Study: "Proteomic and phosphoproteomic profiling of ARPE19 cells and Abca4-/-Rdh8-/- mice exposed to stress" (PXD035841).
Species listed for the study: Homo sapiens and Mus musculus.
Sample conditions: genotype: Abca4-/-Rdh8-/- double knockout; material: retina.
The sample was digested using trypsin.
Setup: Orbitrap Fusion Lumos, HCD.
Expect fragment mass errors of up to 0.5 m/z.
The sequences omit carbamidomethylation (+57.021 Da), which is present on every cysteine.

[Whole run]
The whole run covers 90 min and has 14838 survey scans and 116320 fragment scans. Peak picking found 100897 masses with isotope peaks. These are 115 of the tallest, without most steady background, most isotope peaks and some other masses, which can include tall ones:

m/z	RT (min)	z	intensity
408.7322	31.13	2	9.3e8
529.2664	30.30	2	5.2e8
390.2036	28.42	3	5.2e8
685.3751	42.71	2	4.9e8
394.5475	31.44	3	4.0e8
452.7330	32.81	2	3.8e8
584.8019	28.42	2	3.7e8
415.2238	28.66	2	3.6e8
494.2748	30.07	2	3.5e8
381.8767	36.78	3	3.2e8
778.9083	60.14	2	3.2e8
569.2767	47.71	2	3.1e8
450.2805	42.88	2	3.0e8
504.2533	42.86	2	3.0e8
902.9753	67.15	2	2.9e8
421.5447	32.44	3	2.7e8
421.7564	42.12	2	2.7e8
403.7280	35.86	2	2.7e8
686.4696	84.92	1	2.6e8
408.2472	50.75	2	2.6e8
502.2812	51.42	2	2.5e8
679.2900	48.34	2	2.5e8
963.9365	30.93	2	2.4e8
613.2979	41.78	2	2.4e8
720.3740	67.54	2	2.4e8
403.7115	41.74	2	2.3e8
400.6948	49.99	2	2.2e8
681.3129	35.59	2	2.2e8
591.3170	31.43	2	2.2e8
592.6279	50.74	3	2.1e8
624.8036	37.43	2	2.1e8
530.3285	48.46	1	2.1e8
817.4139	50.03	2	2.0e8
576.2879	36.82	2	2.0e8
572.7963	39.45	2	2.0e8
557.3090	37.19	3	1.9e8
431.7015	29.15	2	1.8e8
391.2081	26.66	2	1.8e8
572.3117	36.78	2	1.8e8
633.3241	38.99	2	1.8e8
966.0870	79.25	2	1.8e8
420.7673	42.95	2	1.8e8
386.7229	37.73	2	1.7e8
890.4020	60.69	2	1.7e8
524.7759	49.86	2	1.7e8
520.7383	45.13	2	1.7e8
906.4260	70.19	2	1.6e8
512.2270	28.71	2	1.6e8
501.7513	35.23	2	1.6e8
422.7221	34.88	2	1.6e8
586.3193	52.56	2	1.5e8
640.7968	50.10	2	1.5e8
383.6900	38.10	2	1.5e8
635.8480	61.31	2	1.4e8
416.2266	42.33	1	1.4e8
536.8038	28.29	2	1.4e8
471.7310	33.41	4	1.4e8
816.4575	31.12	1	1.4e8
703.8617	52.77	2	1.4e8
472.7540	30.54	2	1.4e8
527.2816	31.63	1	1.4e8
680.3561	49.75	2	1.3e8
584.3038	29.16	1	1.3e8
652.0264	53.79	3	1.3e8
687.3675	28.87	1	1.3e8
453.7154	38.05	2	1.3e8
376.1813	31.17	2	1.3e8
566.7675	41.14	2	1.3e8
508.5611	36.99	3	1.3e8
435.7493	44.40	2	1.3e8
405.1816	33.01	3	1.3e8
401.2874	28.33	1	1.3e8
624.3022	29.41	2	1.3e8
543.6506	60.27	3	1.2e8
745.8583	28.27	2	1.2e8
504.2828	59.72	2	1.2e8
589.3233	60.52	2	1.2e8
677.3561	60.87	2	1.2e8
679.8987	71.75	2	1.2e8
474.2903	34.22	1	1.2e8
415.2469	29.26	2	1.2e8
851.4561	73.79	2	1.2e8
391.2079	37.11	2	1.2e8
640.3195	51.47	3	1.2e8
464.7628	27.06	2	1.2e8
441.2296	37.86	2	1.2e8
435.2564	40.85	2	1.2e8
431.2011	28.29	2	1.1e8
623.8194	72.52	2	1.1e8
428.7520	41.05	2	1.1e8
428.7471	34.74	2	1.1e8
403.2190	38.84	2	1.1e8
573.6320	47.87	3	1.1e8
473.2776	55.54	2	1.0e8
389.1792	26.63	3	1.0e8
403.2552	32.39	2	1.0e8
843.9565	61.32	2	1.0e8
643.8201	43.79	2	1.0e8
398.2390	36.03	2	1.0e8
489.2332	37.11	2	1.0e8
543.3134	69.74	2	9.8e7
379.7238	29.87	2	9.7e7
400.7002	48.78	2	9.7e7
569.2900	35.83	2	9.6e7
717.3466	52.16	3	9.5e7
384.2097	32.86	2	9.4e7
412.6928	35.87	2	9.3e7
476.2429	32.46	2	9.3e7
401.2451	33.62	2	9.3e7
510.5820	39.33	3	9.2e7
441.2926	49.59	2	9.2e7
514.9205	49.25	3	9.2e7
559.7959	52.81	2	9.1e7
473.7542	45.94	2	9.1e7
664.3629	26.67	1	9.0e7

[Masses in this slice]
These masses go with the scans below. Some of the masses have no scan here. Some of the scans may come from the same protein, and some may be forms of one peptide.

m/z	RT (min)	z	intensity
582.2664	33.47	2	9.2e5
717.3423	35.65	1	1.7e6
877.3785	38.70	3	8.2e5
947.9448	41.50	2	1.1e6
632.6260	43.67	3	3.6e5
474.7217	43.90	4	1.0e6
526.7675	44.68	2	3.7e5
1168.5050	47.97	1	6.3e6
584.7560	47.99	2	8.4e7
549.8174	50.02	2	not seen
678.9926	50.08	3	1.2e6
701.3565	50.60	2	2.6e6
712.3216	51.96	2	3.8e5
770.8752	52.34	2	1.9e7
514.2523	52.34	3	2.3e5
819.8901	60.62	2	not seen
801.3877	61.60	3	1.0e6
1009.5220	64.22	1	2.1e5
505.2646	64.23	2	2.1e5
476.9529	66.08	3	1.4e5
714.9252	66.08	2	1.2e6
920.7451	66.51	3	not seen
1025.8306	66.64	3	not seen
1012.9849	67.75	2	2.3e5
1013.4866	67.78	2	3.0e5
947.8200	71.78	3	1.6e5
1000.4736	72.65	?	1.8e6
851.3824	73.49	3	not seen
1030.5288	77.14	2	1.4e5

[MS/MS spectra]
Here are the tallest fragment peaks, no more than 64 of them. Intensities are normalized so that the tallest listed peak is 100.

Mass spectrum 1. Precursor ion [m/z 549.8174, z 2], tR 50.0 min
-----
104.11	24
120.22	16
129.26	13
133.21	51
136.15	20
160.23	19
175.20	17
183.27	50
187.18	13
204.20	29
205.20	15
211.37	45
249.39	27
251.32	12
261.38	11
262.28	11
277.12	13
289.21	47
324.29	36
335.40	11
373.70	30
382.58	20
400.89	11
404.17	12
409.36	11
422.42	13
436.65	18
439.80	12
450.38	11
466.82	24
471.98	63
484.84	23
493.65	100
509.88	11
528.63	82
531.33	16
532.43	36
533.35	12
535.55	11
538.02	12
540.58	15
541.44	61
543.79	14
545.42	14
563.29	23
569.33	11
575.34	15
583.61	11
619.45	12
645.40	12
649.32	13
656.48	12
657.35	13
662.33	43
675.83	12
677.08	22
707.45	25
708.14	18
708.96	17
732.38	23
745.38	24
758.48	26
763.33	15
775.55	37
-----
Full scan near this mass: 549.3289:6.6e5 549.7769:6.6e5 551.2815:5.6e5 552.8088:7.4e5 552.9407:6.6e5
Assignment: LPLLSK[+43.0058]DNR [strong, 90%]
Source protein: Creatine kinase U-type, mitochondrial (Ckmt1, P30275)
Ions assigned: 175.20 -> y1; 183.27 -> a2; 211.37 -> b2; 289.21 -> y2; 324.29 -> b3; 404.17 -> y3; 493.65 -> y8++; 575.34 -> y4; 662.33 -> y5; 758.48 -> y6-NH3; 775.55 -> y6

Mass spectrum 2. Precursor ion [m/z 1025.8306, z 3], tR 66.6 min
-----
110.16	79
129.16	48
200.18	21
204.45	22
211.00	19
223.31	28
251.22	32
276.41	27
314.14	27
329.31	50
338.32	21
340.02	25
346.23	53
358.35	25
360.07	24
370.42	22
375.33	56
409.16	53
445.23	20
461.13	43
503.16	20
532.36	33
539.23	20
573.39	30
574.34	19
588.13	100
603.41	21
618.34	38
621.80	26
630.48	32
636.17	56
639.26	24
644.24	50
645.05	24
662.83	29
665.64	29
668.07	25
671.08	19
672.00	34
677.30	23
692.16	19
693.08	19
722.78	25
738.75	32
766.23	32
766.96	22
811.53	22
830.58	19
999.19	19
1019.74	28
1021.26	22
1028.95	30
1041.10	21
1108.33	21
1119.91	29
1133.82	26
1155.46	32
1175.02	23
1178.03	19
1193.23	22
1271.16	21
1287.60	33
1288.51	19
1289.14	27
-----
Assignment: KMDEYVASLHLPSFDAHLTELTDDQAK isolated at M+1 [moderate, 65%]; or anything else [very weak, 35%]
Source protein: S-adenosylhomocysteine hydrolase-like protein 1 (Ahcyl1, Q80SW1), if the peptide is right
Ions assigned: 110.16 -> immonium H; 129.16 -> y1-H2O; 200.18 -> y2-H2O; 346.23 -> y3; 375.33 -> b3; 461.13 -> y4; 588.13 -> b10++; 639.26 -> a5; 644.24 -> b11++; 677.30 -> y6; 766.23 -> b6; 1119.91 -> y20++; 1155.46 -> y21++; 1287.60 -> b11; 1288.51 -> b11 isotope

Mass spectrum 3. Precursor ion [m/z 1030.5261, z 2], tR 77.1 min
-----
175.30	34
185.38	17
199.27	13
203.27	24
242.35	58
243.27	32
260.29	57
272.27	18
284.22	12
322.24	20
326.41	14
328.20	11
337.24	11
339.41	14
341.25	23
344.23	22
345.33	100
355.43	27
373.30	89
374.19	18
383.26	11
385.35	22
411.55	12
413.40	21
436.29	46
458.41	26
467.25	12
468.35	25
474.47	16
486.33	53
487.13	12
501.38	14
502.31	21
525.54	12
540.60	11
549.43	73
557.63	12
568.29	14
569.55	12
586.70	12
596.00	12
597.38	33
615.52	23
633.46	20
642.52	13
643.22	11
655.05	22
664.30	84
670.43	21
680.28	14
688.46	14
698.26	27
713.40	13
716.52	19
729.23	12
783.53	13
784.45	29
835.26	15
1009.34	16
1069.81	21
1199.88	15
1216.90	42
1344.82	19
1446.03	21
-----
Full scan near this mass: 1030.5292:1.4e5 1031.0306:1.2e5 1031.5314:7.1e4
Assignment: TTGIIETQFSFK[+43.0058]DLNFR [strong, 90%]
Source protein: Guanine nucleotide-binding protein G(t) subunit alpha-1 (Gnat1, P20612) (or a close relative)
Ions assigned: 175.30 -> y1 or a2; 185.38 -> b2-H2O; 203.27 -> b2; 242.35 -> b3-H2O; 260.29 -> b3; 322.24 -> y2; 345.33 -> a4; 355.43 -> b4-H2O; 373.30 -> b4; 374.19 -> b4 isotope; 436.29 -> y3; 458.41 -> a5; 468.35 -> b5-H2O; 486.33 -> b5; 549.43 -> y4; 597.38 -> b6-H2O; 615.52 -> b6; 664.30 -> y5; 688.46 -> a7; 716.52 -> b7; 1069.81 -> y8; 1216.90 -> y9; 1344.82 -> y10; 1446.03 -> y11

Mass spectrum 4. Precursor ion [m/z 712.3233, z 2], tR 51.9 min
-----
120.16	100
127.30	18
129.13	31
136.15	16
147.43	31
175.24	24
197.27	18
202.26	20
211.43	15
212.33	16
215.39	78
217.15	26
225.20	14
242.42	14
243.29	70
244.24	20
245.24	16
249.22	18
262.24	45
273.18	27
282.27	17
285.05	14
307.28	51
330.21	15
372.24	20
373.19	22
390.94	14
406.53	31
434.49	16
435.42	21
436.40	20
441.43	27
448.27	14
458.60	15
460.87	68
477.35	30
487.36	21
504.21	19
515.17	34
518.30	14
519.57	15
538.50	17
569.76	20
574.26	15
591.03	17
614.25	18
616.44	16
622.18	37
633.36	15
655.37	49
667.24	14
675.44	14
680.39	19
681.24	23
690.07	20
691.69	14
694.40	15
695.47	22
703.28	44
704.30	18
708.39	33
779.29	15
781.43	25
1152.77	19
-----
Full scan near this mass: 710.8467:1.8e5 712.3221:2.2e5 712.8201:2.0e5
Assignment: ELFNPDCAAVCK [very strong, 99%]
Source protein: Nuclear receptor ROR-beta (Rorb, Q8R1B8)
Ions assigned: 120.16 -> immonium F; 129.13 -> y1-H2O; 147.43 -> y1; 215.39 -> a2; 225.20 -> b2-H2O; 243.29 -> b2; 307.28 -> y2; 372.24 -> b3-H2O; 406.53 -> y3; 460.87 -> y8++; 477.35 -> y4; 487.36 -> b4-NH3; 703.28 -> prec-H2O++; 708.39 -> y6

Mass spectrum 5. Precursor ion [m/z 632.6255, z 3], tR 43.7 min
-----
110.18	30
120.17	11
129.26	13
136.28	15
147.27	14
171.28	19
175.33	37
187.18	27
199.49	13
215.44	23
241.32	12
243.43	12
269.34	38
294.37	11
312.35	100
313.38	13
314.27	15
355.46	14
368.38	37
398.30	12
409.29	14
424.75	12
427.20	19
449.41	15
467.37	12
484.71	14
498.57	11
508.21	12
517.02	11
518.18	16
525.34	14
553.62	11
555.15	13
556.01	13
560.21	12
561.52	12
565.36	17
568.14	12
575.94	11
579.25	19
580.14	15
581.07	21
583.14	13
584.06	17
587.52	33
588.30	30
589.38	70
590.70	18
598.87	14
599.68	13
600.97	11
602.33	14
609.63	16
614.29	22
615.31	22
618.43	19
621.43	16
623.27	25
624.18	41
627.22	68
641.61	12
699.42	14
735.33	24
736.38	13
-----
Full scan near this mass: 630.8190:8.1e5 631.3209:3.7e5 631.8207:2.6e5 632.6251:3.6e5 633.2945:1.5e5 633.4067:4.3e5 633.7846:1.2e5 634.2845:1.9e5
Assignment: MHESLHLFNSICN[+0.9840]HR [strong, 95%]
Source protein: Guanine nucleotide-binding protein G(t) subunit alpha-1 (Gnat1, P20612)
Ions assigned: 110.18 -> immonium H; 120.17 -> immonium F; 175.33 -> y1; 241.32 -> a2; 243.43 -> b4++; 269.34 -> b2; 294.37 -> y2-H2O or y4++; 312.35 -> y2; 368.38 -> b6++; 398.30 -> b3; 427.20 -> y3; 467.37 -> b4-H2O; 498.57 -> b8++; 587.52 -> y4; 589.38 -> y14+++; 598.87 -> b10++

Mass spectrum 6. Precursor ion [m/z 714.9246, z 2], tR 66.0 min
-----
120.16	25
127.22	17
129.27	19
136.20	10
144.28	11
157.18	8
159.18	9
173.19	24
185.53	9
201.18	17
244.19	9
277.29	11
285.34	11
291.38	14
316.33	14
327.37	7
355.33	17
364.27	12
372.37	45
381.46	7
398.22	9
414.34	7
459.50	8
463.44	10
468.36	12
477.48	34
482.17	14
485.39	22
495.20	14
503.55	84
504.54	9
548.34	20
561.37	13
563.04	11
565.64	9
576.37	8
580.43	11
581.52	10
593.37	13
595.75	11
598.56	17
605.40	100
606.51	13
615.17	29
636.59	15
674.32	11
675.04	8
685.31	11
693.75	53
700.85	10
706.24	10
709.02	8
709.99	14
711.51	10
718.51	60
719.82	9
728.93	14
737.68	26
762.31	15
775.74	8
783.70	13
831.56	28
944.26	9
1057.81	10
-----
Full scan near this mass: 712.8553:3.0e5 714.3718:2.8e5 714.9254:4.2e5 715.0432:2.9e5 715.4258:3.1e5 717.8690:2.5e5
Assignment: TVK[+43.0058]LLLLGAGESGK [strong, 90%]
Source protein: Guanine nucleotide-binding protein G(t) subunit alpha-1 (Gnat1, P20612) (or a close relative)
Ions assigned: 129.27 -> y1-H2O; 173.19 -> a2; 201.18 -> b2; 291.38 -> y3; 355.33 -> b3-NH3; 372.37 -> b3; 459.50 -> y5-H2O; 468.36 -> b4-NH3; 477.48 -> y5; 485.39 -> b4; 548.34 -> y6; 580.43 -> b5-H2O; 598.56 -> b5; 605.40 -> y7; 606.51 -> y7 isotope; 615.17 -> y12++; 706.24 -> prec-H2O++; 711.51 -> b6; 718.51 -> y8; 831.56 -> y9; 1057.81 -> y11

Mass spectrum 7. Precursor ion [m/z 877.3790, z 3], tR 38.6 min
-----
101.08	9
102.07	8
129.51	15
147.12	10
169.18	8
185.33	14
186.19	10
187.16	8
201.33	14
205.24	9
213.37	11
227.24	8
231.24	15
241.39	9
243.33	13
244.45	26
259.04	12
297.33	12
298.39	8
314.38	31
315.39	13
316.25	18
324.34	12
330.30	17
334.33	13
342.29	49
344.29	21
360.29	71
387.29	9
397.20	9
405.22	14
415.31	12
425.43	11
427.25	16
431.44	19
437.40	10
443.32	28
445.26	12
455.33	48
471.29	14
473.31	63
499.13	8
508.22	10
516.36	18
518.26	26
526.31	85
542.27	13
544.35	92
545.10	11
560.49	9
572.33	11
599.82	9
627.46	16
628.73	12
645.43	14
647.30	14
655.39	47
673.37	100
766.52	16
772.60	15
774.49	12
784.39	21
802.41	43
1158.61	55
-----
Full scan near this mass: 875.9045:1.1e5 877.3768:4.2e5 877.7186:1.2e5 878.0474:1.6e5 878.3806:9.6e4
Assignment: EGQPEEDGKEYLHEEDGEEGQPK isolated at M+1 [very weak, 20%]; or EGQPEEDGKEYLHEEDGEEGQ[+0.9840]PK [very weak, 5%]; or anything else [moderate, 75%]
Deamidation and a 13C precursor both add about 1 Da.
Source protein: High mobility group nucleosome-binding domain-containing protein 5 (Hmgn5, Q9JL35), if the peptide is right
Ions assigned for the leading candidate: 147.12 -> y1; 169.18 -> b2-H2O; 227.24 -> y2-NH3; 344.29 -> y6++; 772.60 -> y20+++

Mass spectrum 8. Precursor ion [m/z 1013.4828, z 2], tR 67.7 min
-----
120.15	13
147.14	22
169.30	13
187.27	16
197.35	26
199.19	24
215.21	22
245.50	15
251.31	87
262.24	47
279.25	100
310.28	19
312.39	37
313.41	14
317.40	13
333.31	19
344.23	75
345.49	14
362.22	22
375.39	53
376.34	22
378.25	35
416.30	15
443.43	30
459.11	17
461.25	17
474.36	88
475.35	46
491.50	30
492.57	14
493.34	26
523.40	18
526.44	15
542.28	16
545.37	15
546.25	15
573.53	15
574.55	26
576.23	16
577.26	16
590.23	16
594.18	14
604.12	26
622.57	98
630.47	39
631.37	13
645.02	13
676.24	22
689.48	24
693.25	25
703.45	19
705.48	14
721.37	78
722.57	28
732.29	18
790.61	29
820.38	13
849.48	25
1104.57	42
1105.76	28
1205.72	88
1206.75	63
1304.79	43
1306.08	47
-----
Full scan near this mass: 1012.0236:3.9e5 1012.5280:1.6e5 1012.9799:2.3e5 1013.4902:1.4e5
Assignment: MFVDEVVTGQECGVVLDK isolated at M+1 [strong, 90%]
Source protein: Alanine--tRNA ligase, cytoplasmic (Aars1, Q8BGQ7)
Ions assigned: 120.15 -> immonium F; 147.14 -> y1; 251.31 -> a2; 262.24 -> y2; 279.25 -> b2; 375.39 -> y3; 378.25 -> b3; 474.36 -> y4; 493.34 -> b4; 573.53 -> y5; 622.57 -> b5; 630.47 -> y6; 631.37 -> y6 isotope; 703.45 -> b6-H2O; 721.37 -> b6; 722.57 -> b6 isotope; 790.61 -> y7; 820.38 -> b7; 1104.57 -> y10; 1105.76 -> y10 isotope; 1205.72 -> y11; 1206.75 -> y11 isotope; 1304.79 -> y12

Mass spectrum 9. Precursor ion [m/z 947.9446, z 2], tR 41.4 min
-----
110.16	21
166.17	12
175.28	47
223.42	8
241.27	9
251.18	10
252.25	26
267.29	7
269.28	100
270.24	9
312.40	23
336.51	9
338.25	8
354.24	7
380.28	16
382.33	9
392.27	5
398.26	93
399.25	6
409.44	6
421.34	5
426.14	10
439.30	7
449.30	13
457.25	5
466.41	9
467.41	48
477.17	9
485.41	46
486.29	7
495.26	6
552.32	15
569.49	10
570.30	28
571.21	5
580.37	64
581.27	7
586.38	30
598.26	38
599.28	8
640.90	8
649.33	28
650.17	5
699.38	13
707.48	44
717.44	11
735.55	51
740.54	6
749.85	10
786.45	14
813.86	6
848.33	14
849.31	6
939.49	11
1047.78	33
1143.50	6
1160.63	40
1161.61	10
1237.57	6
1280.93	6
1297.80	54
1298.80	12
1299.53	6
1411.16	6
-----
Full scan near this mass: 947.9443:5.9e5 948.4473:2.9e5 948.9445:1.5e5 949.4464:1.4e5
Compared with scan 5, this peptide measures about 0.98 Da lighter. Shared peaks include that scan's b2, b3, y1 and y2.
Assignment: MHESLHLFNSICNHR [very strong, 99%]
Source protein: Guanine nucleotide-binding protein G(t) subunit alpha-1 (Gnat1, P20612)
Ions assigned: 110.16 -> immonium H; 175.28 -> y1; 241.27 -> a2; 251.18 -> b2-H2O; 252.25 -> b2-NH3; 269.28 -> b2; 312.40 -> y2; 380.28 -> b3-H2O; 398.26 -> b3; 399.25 -> b3 isotope; 409.44 -> y3-NH3; 426.14 -> y3; 457.25 -> a4; 467.41 -> b4-H2O; 485.41 -> b4; 486.29 -> b4 isotope; 569.49 -> y4-NH3; 570.30 -> a5; 580.37 -> b5-H2O; 581.27 -> b5-H2O isotope; 586.38 -> y4; 598.26 -> b5; 599.28 -> b5 isotope; 649.33 -> y10++; 699.38 -> y5; 707.48 -> a6; 717.44 -> b6-H2O; 735.55 -> b6; 740.54 -> y12-H2O++; 749.85 -> y12++; 786.45 -> y6; 848.33 -> b7; 849.31 -> b7 isotope; 1047.78 -> y8; 1160.63 -> y9; 1161.61 -> y9 isotope; 1297.80 -> y10; 1298.80 -> y10 isotope

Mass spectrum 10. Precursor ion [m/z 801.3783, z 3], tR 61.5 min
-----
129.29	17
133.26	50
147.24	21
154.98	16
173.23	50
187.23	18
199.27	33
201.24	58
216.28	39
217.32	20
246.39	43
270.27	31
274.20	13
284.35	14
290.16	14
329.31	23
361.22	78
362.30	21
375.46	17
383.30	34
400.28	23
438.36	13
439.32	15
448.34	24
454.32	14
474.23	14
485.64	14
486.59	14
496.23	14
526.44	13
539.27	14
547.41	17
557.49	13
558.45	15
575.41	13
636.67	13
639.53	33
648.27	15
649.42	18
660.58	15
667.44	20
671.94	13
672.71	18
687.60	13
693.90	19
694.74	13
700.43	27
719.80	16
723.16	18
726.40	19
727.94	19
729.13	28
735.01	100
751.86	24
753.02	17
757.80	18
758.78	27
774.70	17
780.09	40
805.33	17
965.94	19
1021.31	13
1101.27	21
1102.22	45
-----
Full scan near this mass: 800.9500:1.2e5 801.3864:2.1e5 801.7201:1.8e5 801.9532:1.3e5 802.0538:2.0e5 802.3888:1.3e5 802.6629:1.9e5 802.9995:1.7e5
Assignment: AECLTSLLDGHNDTPAQMSTLK [very strong, 99%]
Source protein: Potassium voltage-gated channel subfamily V member 2 (Kcnv2, Q8CFS6)
Ions assigned: 147.24 -> y1; 173.23 -> a2; 201.24 -> b2; 361.22 -> b3; 362.30 -> b3 isotope; 438.36 -> y8++; 448.34 -> y4; 474.23 -> b4; 575.41 -> b5; 671.94 -> y12++; 700.43 -> y13++; 735.01 -> y20+++; 757.80 -> y14++

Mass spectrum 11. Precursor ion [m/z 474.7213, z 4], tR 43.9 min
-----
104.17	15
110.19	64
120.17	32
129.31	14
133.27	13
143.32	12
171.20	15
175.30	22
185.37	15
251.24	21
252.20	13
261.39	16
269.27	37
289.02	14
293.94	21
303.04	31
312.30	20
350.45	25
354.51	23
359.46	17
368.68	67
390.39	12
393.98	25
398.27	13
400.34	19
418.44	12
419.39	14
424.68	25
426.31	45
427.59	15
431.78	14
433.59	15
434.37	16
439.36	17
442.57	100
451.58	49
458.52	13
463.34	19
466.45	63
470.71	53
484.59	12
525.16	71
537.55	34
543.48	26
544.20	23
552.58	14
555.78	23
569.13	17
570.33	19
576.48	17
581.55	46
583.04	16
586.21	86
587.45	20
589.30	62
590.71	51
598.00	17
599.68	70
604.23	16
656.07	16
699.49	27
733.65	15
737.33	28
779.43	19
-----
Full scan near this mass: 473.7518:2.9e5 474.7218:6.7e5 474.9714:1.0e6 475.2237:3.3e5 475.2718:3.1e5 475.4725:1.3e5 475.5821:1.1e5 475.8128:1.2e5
The same neutral mass as scan 5, at another charge and at about the same time. A modification may sit on another residue here, which would move the fragments between the two sites. Shared peaks include that scan's b2, b3, y1, y2 and y14+++.
Assignment: MHESLHLFN[+0.9840]SICNHR [strong, 95%]
Source protein: Guanine nucleotide-binding protein G(t) subunit alpha-1 (Gnat1, P20612)
Ions assigned: 104.17 -> immonium M; 110.19 -> immonium H; 120.17 -> immonium F; 175.30 -> y1; 251.24 -> b2-H2O; 269.27 -> b2; 312.30 -> y2; 350.45 -> y5++ or y8+++; 398.27 -> b3; 426.31 -> y3; 451.58 -> y7++; 470.71 -> prec-H2O++++; 525.16 -> y8++; 555.78 -> b9++; 581.55 -> y9++; 586.21 -> y4; 589.30 -> y14+++; 599.68 -> b10++; 656.07 -> b11++; 699.49 -> y5

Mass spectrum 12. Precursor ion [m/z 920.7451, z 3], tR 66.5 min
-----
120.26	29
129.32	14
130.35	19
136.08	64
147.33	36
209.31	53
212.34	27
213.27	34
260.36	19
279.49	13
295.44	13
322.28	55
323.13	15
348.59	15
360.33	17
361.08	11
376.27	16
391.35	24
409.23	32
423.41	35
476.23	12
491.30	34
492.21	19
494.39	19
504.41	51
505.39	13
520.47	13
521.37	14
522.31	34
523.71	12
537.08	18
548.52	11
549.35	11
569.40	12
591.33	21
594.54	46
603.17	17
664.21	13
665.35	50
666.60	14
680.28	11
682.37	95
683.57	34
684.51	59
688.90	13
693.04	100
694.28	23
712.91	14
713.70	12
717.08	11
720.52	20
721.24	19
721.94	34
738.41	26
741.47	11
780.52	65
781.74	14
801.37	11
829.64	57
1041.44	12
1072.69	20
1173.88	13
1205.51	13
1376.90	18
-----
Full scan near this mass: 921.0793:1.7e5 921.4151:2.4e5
Assignment: AHLSICFPDYDGPNTYEDAGNYIK [very strong, 99%]
Source protein: Guanine nucleotide-binding protein G(t) subunit alpha-1 (Gnat1, P20612)
Ions assigned: 120.26 -> immonium F; 129.32 -> y1-H2O; 136.08 -> immonium Y; 147.33 -> y1; 209.31 -> b2; 212.34 -> y3++; 260.36 -> y2; 322.28 -> b3; 409.23 -> b4; 423.41 -> y3; 494.39 -> a5; 504.41 -> b5-H2O; 505.39 -> b5-H2O isotope; 520.47 -> y4-NH3; 521.37 -> b9++; 522.31 -> b5; 537.08 -> y9++; 594.54 -> y5; 603.17 -> b10++; 665.35 -> y6; 682.37 -> b6; 688.90 -> b12++; 693.04 -> y12++; 780.52 -> y7; 829.64 -> b7; 1041.44 -> b9; 1072.69 -> y9; 1173.88 -> y10; 1376.90 -> b12

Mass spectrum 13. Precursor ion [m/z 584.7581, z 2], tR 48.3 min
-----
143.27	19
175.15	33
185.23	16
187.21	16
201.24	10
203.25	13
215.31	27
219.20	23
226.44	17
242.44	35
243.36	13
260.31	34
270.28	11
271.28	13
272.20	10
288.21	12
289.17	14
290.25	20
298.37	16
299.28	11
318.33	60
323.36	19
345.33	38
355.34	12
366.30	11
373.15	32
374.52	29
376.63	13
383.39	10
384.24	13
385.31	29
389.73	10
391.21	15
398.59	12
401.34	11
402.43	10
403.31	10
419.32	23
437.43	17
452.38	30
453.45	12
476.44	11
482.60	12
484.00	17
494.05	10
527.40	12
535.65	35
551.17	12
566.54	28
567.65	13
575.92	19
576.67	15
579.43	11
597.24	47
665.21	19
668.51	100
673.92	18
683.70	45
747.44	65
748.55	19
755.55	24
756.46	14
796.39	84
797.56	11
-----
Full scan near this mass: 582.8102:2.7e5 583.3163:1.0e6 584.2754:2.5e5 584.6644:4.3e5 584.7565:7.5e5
Assignment: DSGIQACFDR [very strong, 99%]
Source protein: Guanine nucleotide-binding protein G(t) subunit alpha-1 (Gnat1, P20612)
Ions assigned: 175.15 -> y1 or a2; 185.23 -> b2-H2O; 203.25 -> b2; 260.31 -> b3; 290.25 -> y2; 355.34 -> b4-H2O; 373.15 -> b4; 437.43 -> y3; 527.40 -> y9++; 575.92 -> prec-H2O++; 597.24 -> y4; 668.51 -> y5; 796.39 -> y6; 797.56 -> y6 isotope

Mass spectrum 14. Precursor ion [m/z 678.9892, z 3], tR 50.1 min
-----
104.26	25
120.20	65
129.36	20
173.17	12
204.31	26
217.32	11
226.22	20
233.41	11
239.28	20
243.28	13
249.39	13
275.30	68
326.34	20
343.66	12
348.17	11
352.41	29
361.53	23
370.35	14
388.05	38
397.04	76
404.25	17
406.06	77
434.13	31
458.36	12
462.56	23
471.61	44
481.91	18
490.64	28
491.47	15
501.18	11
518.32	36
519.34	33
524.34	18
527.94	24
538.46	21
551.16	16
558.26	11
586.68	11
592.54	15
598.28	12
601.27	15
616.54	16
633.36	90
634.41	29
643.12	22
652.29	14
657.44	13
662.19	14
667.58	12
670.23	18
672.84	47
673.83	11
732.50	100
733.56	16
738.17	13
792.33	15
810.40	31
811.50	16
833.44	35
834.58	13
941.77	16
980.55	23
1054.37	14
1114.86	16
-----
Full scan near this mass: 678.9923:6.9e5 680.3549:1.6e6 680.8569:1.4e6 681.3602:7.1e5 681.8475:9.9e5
Assignment: THSPQTSAMLFTVDNEAGK isolated at M+1 [strong, 90%]
Source protein: Alanine--tRNA ligase, cytoplasmic (Aars1, Q8BGQ7)
Ions assigned: 104.26 -> immonium M; 120.20 -> immonium F; 204.31 -> y2; 239.28 -> b2; 275.30 -> y3; 326.34 -> b3; 370.35 -> b7++; 404.25 -> y4; 406.06 -> b8++; 471.61 -> b9++; 518.32 -> y5; 527.94 -> b10++; 592.54 -> b11-H2O++; 601.27 -> b11++; 633.36 -> y6; 643.12 -> b12-H2O++; 652.29 -> b6 or b12++; 672.84 -> prec-H2O+++; 732.50 -> y7; 733.56 -> y7 isotope; 810.40 -> b8; 811.50 -> b8 isotope; 833.44 -> y8; 834.58 -> y8 isotope; 980.55 -> y9

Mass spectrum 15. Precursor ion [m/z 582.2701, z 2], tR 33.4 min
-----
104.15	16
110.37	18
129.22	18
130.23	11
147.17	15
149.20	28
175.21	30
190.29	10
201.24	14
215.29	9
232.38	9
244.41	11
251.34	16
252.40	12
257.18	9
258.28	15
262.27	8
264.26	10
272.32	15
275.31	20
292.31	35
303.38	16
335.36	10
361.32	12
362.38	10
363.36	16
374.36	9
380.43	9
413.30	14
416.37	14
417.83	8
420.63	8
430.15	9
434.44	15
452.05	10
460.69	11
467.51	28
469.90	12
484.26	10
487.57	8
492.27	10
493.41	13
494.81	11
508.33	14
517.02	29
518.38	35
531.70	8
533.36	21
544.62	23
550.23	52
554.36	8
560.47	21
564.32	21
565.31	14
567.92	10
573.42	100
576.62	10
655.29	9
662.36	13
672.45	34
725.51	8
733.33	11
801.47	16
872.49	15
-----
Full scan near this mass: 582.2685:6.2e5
Assignment: MCAEQQLQR [very strong, 99%]
Source protein: TRAF3-interacting JNK-activating modulator (Traf3ip3, Q8C0G2)
Ions assigned: 175.21 -> y1; 264.26 -> a2; 292.31 -> b2; 303.38 -> y2; 335.36 -> a3; 363.36 -> b3; 416.37 -> y3; 492.27 -> b4; 517.02 -> y8++; 544.62 -> y4; 573.42 -> prec-H2O++; 672.45 -> y5; 801.47 -> y6; 872.49 -> y7

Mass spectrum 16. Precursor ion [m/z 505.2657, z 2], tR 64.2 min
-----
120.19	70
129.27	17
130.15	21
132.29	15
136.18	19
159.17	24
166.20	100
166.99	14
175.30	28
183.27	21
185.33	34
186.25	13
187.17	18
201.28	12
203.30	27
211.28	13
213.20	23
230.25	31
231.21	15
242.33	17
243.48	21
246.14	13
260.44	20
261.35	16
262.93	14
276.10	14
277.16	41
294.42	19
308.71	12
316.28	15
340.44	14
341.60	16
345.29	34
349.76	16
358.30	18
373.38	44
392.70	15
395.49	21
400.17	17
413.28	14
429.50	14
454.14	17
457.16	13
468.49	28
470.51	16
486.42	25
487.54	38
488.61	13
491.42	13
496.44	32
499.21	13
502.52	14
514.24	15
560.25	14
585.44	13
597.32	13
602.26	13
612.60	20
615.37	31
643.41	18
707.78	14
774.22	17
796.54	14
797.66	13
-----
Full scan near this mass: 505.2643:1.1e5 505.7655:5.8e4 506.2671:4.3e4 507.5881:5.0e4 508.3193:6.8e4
Against scan 3, the neutral mass is about 1050.52 Da lighter. The peaks in common include scan 3's b2, b3, b4, b5 and b6. Moved by the same mass: scan 3's y9 to 166.20 (y1 here), y10 to 294.42 (y2 here), y11 to 395.49 (y3 here).
Assignment: TTGIIETQF [very strong, 99%]
Source protein: Guanine nucleotide-binding protein G(t) subunit alpha-1 (Gnat1, P20612) (or a close relative)
Ions assigned: 120.19 -> immonium F; 166.20 -> y1; 175.30 -> a2; 185.33 -> b2-H2O; 203.30 -> b2; 242.33 -> b3-H2O; 260.44 -> b3; 294.42 -> y2; 373.38 -> b4; 395.49 -> y3; 468.49 -> b5-H2O; 486.42 -> b5; 496.44 -> prec-H2O++; 615.37 -> b6

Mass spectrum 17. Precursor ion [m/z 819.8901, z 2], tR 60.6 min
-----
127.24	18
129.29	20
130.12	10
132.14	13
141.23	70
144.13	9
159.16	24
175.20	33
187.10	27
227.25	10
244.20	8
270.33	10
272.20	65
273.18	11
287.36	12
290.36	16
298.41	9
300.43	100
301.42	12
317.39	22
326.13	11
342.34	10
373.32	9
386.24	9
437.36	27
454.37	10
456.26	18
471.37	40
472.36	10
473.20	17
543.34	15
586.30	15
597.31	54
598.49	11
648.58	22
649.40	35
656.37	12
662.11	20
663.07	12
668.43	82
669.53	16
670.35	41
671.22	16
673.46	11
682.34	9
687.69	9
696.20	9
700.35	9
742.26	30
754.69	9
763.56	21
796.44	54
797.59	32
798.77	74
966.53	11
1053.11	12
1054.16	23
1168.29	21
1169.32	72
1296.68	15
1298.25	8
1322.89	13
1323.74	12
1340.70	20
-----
Relative to scan 13, this peptide measures about 470.26 Da heavier. The peaks in common include that scan's y2, y3, y4, y5 and y6. Moved by the same mass: scan 13's b2 to 673.46 (b5 here).
Assignment: LWK[+43.0058]DSGIQACFDR [strong, 90%]
Source protein: Guanine nucleotide-binding protein G(t) subunit alpha-1 (Gnat1, P20612)
Ions assigned: 159.16 -> immonium W; 175.20 -> y1; 272.20 -> a2; 290.36 -> y2; 300.43 -> b2; 437.36 -> y3; 454.37 -> b3-NH3; 471.37 -> b3; 472.36 -> b3 isotope; 586.30 -> b4; 597.31 -> y4; 598.49 -> y4 isotope; 656.37 -> b5-NH3; 668.43 -> y5; 669.53 -> y5 isotope; 670.35 -> y11++; 673.46 -> b5; 763.56 -> y12++; 796.44 -> y6; 797.59 -> y6 isotope; 966.53 -> y8

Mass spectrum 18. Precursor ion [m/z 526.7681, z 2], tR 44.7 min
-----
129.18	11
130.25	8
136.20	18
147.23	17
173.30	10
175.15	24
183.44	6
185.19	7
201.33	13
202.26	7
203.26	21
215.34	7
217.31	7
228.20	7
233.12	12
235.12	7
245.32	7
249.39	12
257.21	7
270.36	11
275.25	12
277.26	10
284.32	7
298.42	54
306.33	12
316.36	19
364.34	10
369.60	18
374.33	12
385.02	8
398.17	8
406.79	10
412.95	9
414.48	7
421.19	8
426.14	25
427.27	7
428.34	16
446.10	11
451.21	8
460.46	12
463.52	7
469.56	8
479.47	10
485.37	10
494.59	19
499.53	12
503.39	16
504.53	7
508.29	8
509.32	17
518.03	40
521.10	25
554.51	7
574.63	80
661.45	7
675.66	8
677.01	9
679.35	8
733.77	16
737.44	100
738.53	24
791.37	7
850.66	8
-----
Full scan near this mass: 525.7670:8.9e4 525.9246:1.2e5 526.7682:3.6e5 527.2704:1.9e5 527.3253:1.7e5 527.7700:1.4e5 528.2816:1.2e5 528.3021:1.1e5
Assignment: DSLYAEVQK [very strong, 99%]
Source protein: Nuclear receptor ROR-beta (Rorb, Q8R1B8) (or a close relative)
Ions assigned: 129.18 -> y1-H2O; 136.20 -> immonium Y; 147.23 -> y1; 175.15 -> a2; 185.19 -> b2-H2O; 203.26 -> b2; 257.21 -> y2-H2O; 275.25 -> y2; 316.36 -> b3; 374.33 -> y3; 469.56 -> y8++; 485.37 -> y4-H2O; 503.39 -> y4; 504.53 -> y4 isotope; 518.03 -> prec-H2O++; 574.63 -> y5; 661.45 -> b6-H2O; 679.35 -> b6; 737.44 -> y6; 738.53 -> y6 isotope; 850.66 -> y7

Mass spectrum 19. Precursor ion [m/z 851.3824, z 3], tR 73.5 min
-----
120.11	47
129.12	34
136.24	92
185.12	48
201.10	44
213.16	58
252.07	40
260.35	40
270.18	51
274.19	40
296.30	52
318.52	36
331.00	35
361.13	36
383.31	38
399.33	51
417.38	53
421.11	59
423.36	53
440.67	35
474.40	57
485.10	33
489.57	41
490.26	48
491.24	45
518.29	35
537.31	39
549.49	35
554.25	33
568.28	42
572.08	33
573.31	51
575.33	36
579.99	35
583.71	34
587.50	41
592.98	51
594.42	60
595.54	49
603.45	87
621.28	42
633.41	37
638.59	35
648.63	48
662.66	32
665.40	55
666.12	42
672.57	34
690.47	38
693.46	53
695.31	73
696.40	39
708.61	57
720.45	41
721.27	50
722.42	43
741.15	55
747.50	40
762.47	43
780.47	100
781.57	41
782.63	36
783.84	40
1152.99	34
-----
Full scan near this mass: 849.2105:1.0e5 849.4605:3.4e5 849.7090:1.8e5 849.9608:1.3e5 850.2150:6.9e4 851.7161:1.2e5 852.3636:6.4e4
Against scan 12, this peptide measures about 208.09 Da lighter. Shared peaks include scan 12's y2, y3, y5, y6 and y7. Moved by the same mass: that scan's b6 to 474.40 (b4 here).
Assignment: LSICFPDYDGPNTYEDAGNYIK [very strong, 99%]
Source protein: Guanine nucleotide-binding protein G(t) subunit alpha-1 (Gnat1, P20612)
Ions assigned: 120.11 -> immonium F; 136.24 -> immonium Y; 260.35 -> y2; 423.36 -> y3; 474.40 -> b4; 537.31 -> y4; 594.42 -> y5; 633.41 -> b11++; 665.40 -> y6; 690.47 -> b12++; 721.27 -> y13++; 741.15 -> b13++; 780.47 -> y7; 781.57 -> y7 isotope

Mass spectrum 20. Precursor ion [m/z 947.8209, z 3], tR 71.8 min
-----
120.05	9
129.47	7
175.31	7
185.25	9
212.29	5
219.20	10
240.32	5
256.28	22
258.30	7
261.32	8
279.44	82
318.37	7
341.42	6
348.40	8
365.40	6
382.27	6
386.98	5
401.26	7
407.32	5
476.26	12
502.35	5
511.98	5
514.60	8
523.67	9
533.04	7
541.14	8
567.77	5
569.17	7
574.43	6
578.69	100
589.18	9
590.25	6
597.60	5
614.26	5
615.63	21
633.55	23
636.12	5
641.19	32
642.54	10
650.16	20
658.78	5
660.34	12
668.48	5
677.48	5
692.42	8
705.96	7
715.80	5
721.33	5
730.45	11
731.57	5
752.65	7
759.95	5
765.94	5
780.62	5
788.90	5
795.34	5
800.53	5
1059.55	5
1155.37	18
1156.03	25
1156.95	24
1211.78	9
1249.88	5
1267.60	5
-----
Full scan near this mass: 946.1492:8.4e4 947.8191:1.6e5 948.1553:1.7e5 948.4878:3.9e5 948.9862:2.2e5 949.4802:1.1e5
Assignment: PLHQLATDSTFSMEQPGGTLDLTLIR [very strong, 99%]
Source protein: Transcription intermediary factor 1-beta (Trim28, Q62318)
Ions assigned: 120.05 -> immonium F; 348.40 -> b3; 401.26 -> y3; 476.26 -> b4; 502.35 -> y4; 578.69 -> y11++; 589.18 -> b5; 615.63 -> y5; 642.54 -> y12++ or b6-H2O; 650.16 -> b12++; 660.34 -> b6; 730.45 -> y6; 731.57 -> y6 isotope; 1211.78 -> b11

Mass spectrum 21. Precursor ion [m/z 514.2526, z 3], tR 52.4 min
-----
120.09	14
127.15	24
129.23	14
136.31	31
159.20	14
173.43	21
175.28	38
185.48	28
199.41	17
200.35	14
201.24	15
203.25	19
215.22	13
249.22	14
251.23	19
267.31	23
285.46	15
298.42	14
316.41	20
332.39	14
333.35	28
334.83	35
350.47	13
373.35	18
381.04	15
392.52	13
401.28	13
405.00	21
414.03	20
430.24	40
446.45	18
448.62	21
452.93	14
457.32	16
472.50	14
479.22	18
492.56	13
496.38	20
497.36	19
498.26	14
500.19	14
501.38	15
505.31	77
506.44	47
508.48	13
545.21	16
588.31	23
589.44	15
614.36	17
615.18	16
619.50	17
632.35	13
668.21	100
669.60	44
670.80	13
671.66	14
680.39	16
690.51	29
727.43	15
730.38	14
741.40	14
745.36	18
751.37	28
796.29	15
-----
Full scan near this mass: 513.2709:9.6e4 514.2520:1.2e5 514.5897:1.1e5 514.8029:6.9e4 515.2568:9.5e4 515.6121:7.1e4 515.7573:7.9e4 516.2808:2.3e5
Assignment: AMTTLNIQYGDSAR [very strong, 99%]
Source protein: Guanine nucleotide-binding protein G(t) subunit alpha-1 (Gnat1, P20612)
Ions assigned: 136.31 -> immonium Y; 175.28 -> y1; 203.25 -> b2; 333.35 -> y3; 334.83 -> y6++; 373.35 -> b7++; 505.31 -> y5; 619.50 -> y11++; 632.35 -> b6; 668.21 -> y6

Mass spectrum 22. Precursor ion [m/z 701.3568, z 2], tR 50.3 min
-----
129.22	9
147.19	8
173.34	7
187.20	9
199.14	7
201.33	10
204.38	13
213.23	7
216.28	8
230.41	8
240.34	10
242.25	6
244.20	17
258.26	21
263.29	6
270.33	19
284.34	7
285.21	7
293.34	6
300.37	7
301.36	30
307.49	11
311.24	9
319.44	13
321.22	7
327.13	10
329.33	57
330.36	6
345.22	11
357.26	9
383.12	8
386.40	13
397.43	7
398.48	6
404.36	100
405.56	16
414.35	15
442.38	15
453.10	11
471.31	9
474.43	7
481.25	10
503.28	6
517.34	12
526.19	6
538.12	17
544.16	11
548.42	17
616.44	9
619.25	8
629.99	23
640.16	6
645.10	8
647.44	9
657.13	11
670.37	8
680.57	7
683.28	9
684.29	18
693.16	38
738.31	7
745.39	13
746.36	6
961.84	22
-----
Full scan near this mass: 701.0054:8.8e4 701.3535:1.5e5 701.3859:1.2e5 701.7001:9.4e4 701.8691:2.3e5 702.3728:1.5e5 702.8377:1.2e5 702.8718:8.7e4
Assignment: ADGTAQIEVIPCK [very strong, 99%]
Source protein: Nuclear receptor ROR-beta (Rorb, Q8R1B8)
Ions assigned: 129.22 -> y1-H2O; 147.19 -> y1; 187.20 -> b2; 216.28 -> a3; 244.20 -> b3; 327.13 -> b4-H2O; 345.22 -> b4; 386.40 -> y3-H2O; 404.36 -> y3; 517.34 -> y4; 526.19 -> b6-H2O; 544.16 -> b6; 616.44 -> y5; 745.39 -> y6; 746.36 -> y6 isotope

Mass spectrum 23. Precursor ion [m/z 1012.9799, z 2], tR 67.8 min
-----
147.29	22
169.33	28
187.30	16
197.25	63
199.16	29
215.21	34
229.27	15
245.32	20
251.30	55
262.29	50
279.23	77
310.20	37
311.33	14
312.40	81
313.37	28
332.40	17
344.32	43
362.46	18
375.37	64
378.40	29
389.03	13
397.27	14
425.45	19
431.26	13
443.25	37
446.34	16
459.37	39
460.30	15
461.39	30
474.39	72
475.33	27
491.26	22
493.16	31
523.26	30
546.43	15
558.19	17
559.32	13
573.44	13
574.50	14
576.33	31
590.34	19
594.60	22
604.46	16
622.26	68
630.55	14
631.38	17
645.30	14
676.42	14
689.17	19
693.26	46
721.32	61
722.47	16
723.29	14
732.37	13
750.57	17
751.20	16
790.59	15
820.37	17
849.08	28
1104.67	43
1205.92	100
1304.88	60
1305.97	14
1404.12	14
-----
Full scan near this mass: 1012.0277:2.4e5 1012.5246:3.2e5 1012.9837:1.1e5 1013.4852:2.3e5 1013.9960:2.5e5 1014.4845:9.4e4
Assignment: MFVDEVVTGQECGVVLDK [strong, 90%]
Source protein: Alanine--tRNA ligase, cytoplasmic (Aars1, Q8BGQ7)
Ions assigned: 147.29 -> y1; 245.32 -> y2-NH3; 251.30 -> a2; 262.29 -> y2; 279.23 -> b2; 375.37 -> y3; 378.40 -> b3; 474.39 -> y4; 493.16 -> b4; 573.44 -> y5; 604.46 -> b5-H2O; 622.26 -> b5; 630.55 -> y6; 721.32 -> b6; 722.47 -> b6 isotope; 790.59 -> y7; 820.37 -> b7; 1104.67 -> y10; 1205.92 -> y11; 1304.88 -> y12; 1305.97 -> y12 isotope

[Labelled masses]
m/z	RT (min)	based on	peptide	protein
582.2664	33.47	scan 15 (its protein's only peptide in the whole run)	MCAEQQLQR	Traf3ip3 (rests on one peptide)
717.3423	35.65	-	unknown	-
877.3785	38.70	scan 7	EGQPEEDGKEYLHEEDGEEGQPK isolated at M+1 (only a guess)	Hmgn5, if the peptide is right
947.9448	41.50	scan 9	MHESLHLFNSICNHR	Gnat1
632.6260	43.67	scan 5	MHESLHLFNSICN[+0.9840]HR	Gnat1
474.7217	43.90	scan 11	MHESLHLFN[+0.9840]SICNHR	Gnat1
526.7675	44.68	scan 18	DSLYAEVQK	Rorb (or a close relative)
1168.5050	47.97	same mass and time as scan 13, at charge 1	DSGIQACFDR	Gnat1
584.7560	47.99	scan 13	DSGIQACFDR	Gnat1
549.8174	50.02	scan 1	LPLLSK[+43.0058]DNR	Ckmt1
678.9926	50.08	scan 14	THSPQTSAMLFTVDNEAGK isolated at M+1	Aars1
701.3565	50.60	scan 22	ADGTAQIEVIPCK	Rorb
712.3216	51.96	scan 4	ELFNPDCAAVCK	Rorb
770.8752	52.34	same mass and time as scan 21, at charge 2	AMTTLNIQYGDSAR	Gnat1
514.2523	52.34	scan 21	AMTTLNIQYGDSAR	Gnat1
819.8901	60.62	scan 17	LWK[+43.0058]DSGIQACFDR	Gnat1
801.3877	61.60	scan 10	AECLTSLLDGHNDTPAQMSTLK	Kcnv2
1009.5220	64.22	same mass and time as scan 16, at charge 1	TTGIIETQF	Gnat1 (or a close relative)
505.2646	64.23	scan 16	TTGIIETQF	Gnat1 (or a close relative)
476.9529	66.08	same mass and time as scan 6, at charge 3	TVK[+43.0058]LLLLGAGESGK	Gnat1 (or a close relative)
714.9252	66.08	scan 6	TVK[+43.0058]LLLLGAGESGK	Gnat1 (or a close relative)
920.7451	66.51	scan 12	AHLSICFPDYDGPNTYEDAGNYIK	Gnat1
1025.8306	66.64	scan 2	KMDEYVASLHLPSFDAHLTELTDDQAK isolated at M+1 (uncertain)	Ahcyl1, if the peptide is right
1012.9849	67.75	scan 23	MFVDEVVTGQECGVVLDK	Aars1
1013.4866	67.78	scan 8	MFVDEVVTGQECGVVLDK isolated at M+1	Aars1
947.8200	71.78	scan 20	PLHQLATDSTFSMEQPGGTLDLTLIR	Trim28
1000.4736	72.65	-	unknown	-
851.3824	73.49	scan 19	LSICFPDYDGPNTYEDAGNYIK	Gnat1
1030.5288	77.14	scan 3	TTGIIETQFSFK[+43.0058]DLNFR	Gnat1 (or a close relative)

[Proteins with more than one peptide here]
- Scans 3, 5, 6, 9, 11, 12, 13, 16, 17, 19 and 21: 9 peptides of Guanine nucleotide-binding protein G(t) subunit alpha-1 (Gnat1, P20612). These scans cover residues 29-42, 83-96, 126-138, 177-193, 239-253 and 277-300 of its 350 residues. 3 of the peptides could also come from a close relative.
- Scans 4, 18 and 22: 3 peptides of Nuclear receptor ROR-beta (Rorb, Q8R1B8). These scans cover residues 10-22, 102-110 and 459-470 of its 470 residues. 1 of the peptides could also come from a close relative.
- Scans 8, 14 and 23: 2 peptides of Alanine--tRNA ligase, cytoplasmic (Aars1, Q8BGQ7). These scans cover residues 514-531 and 880-898 of its 968 residues.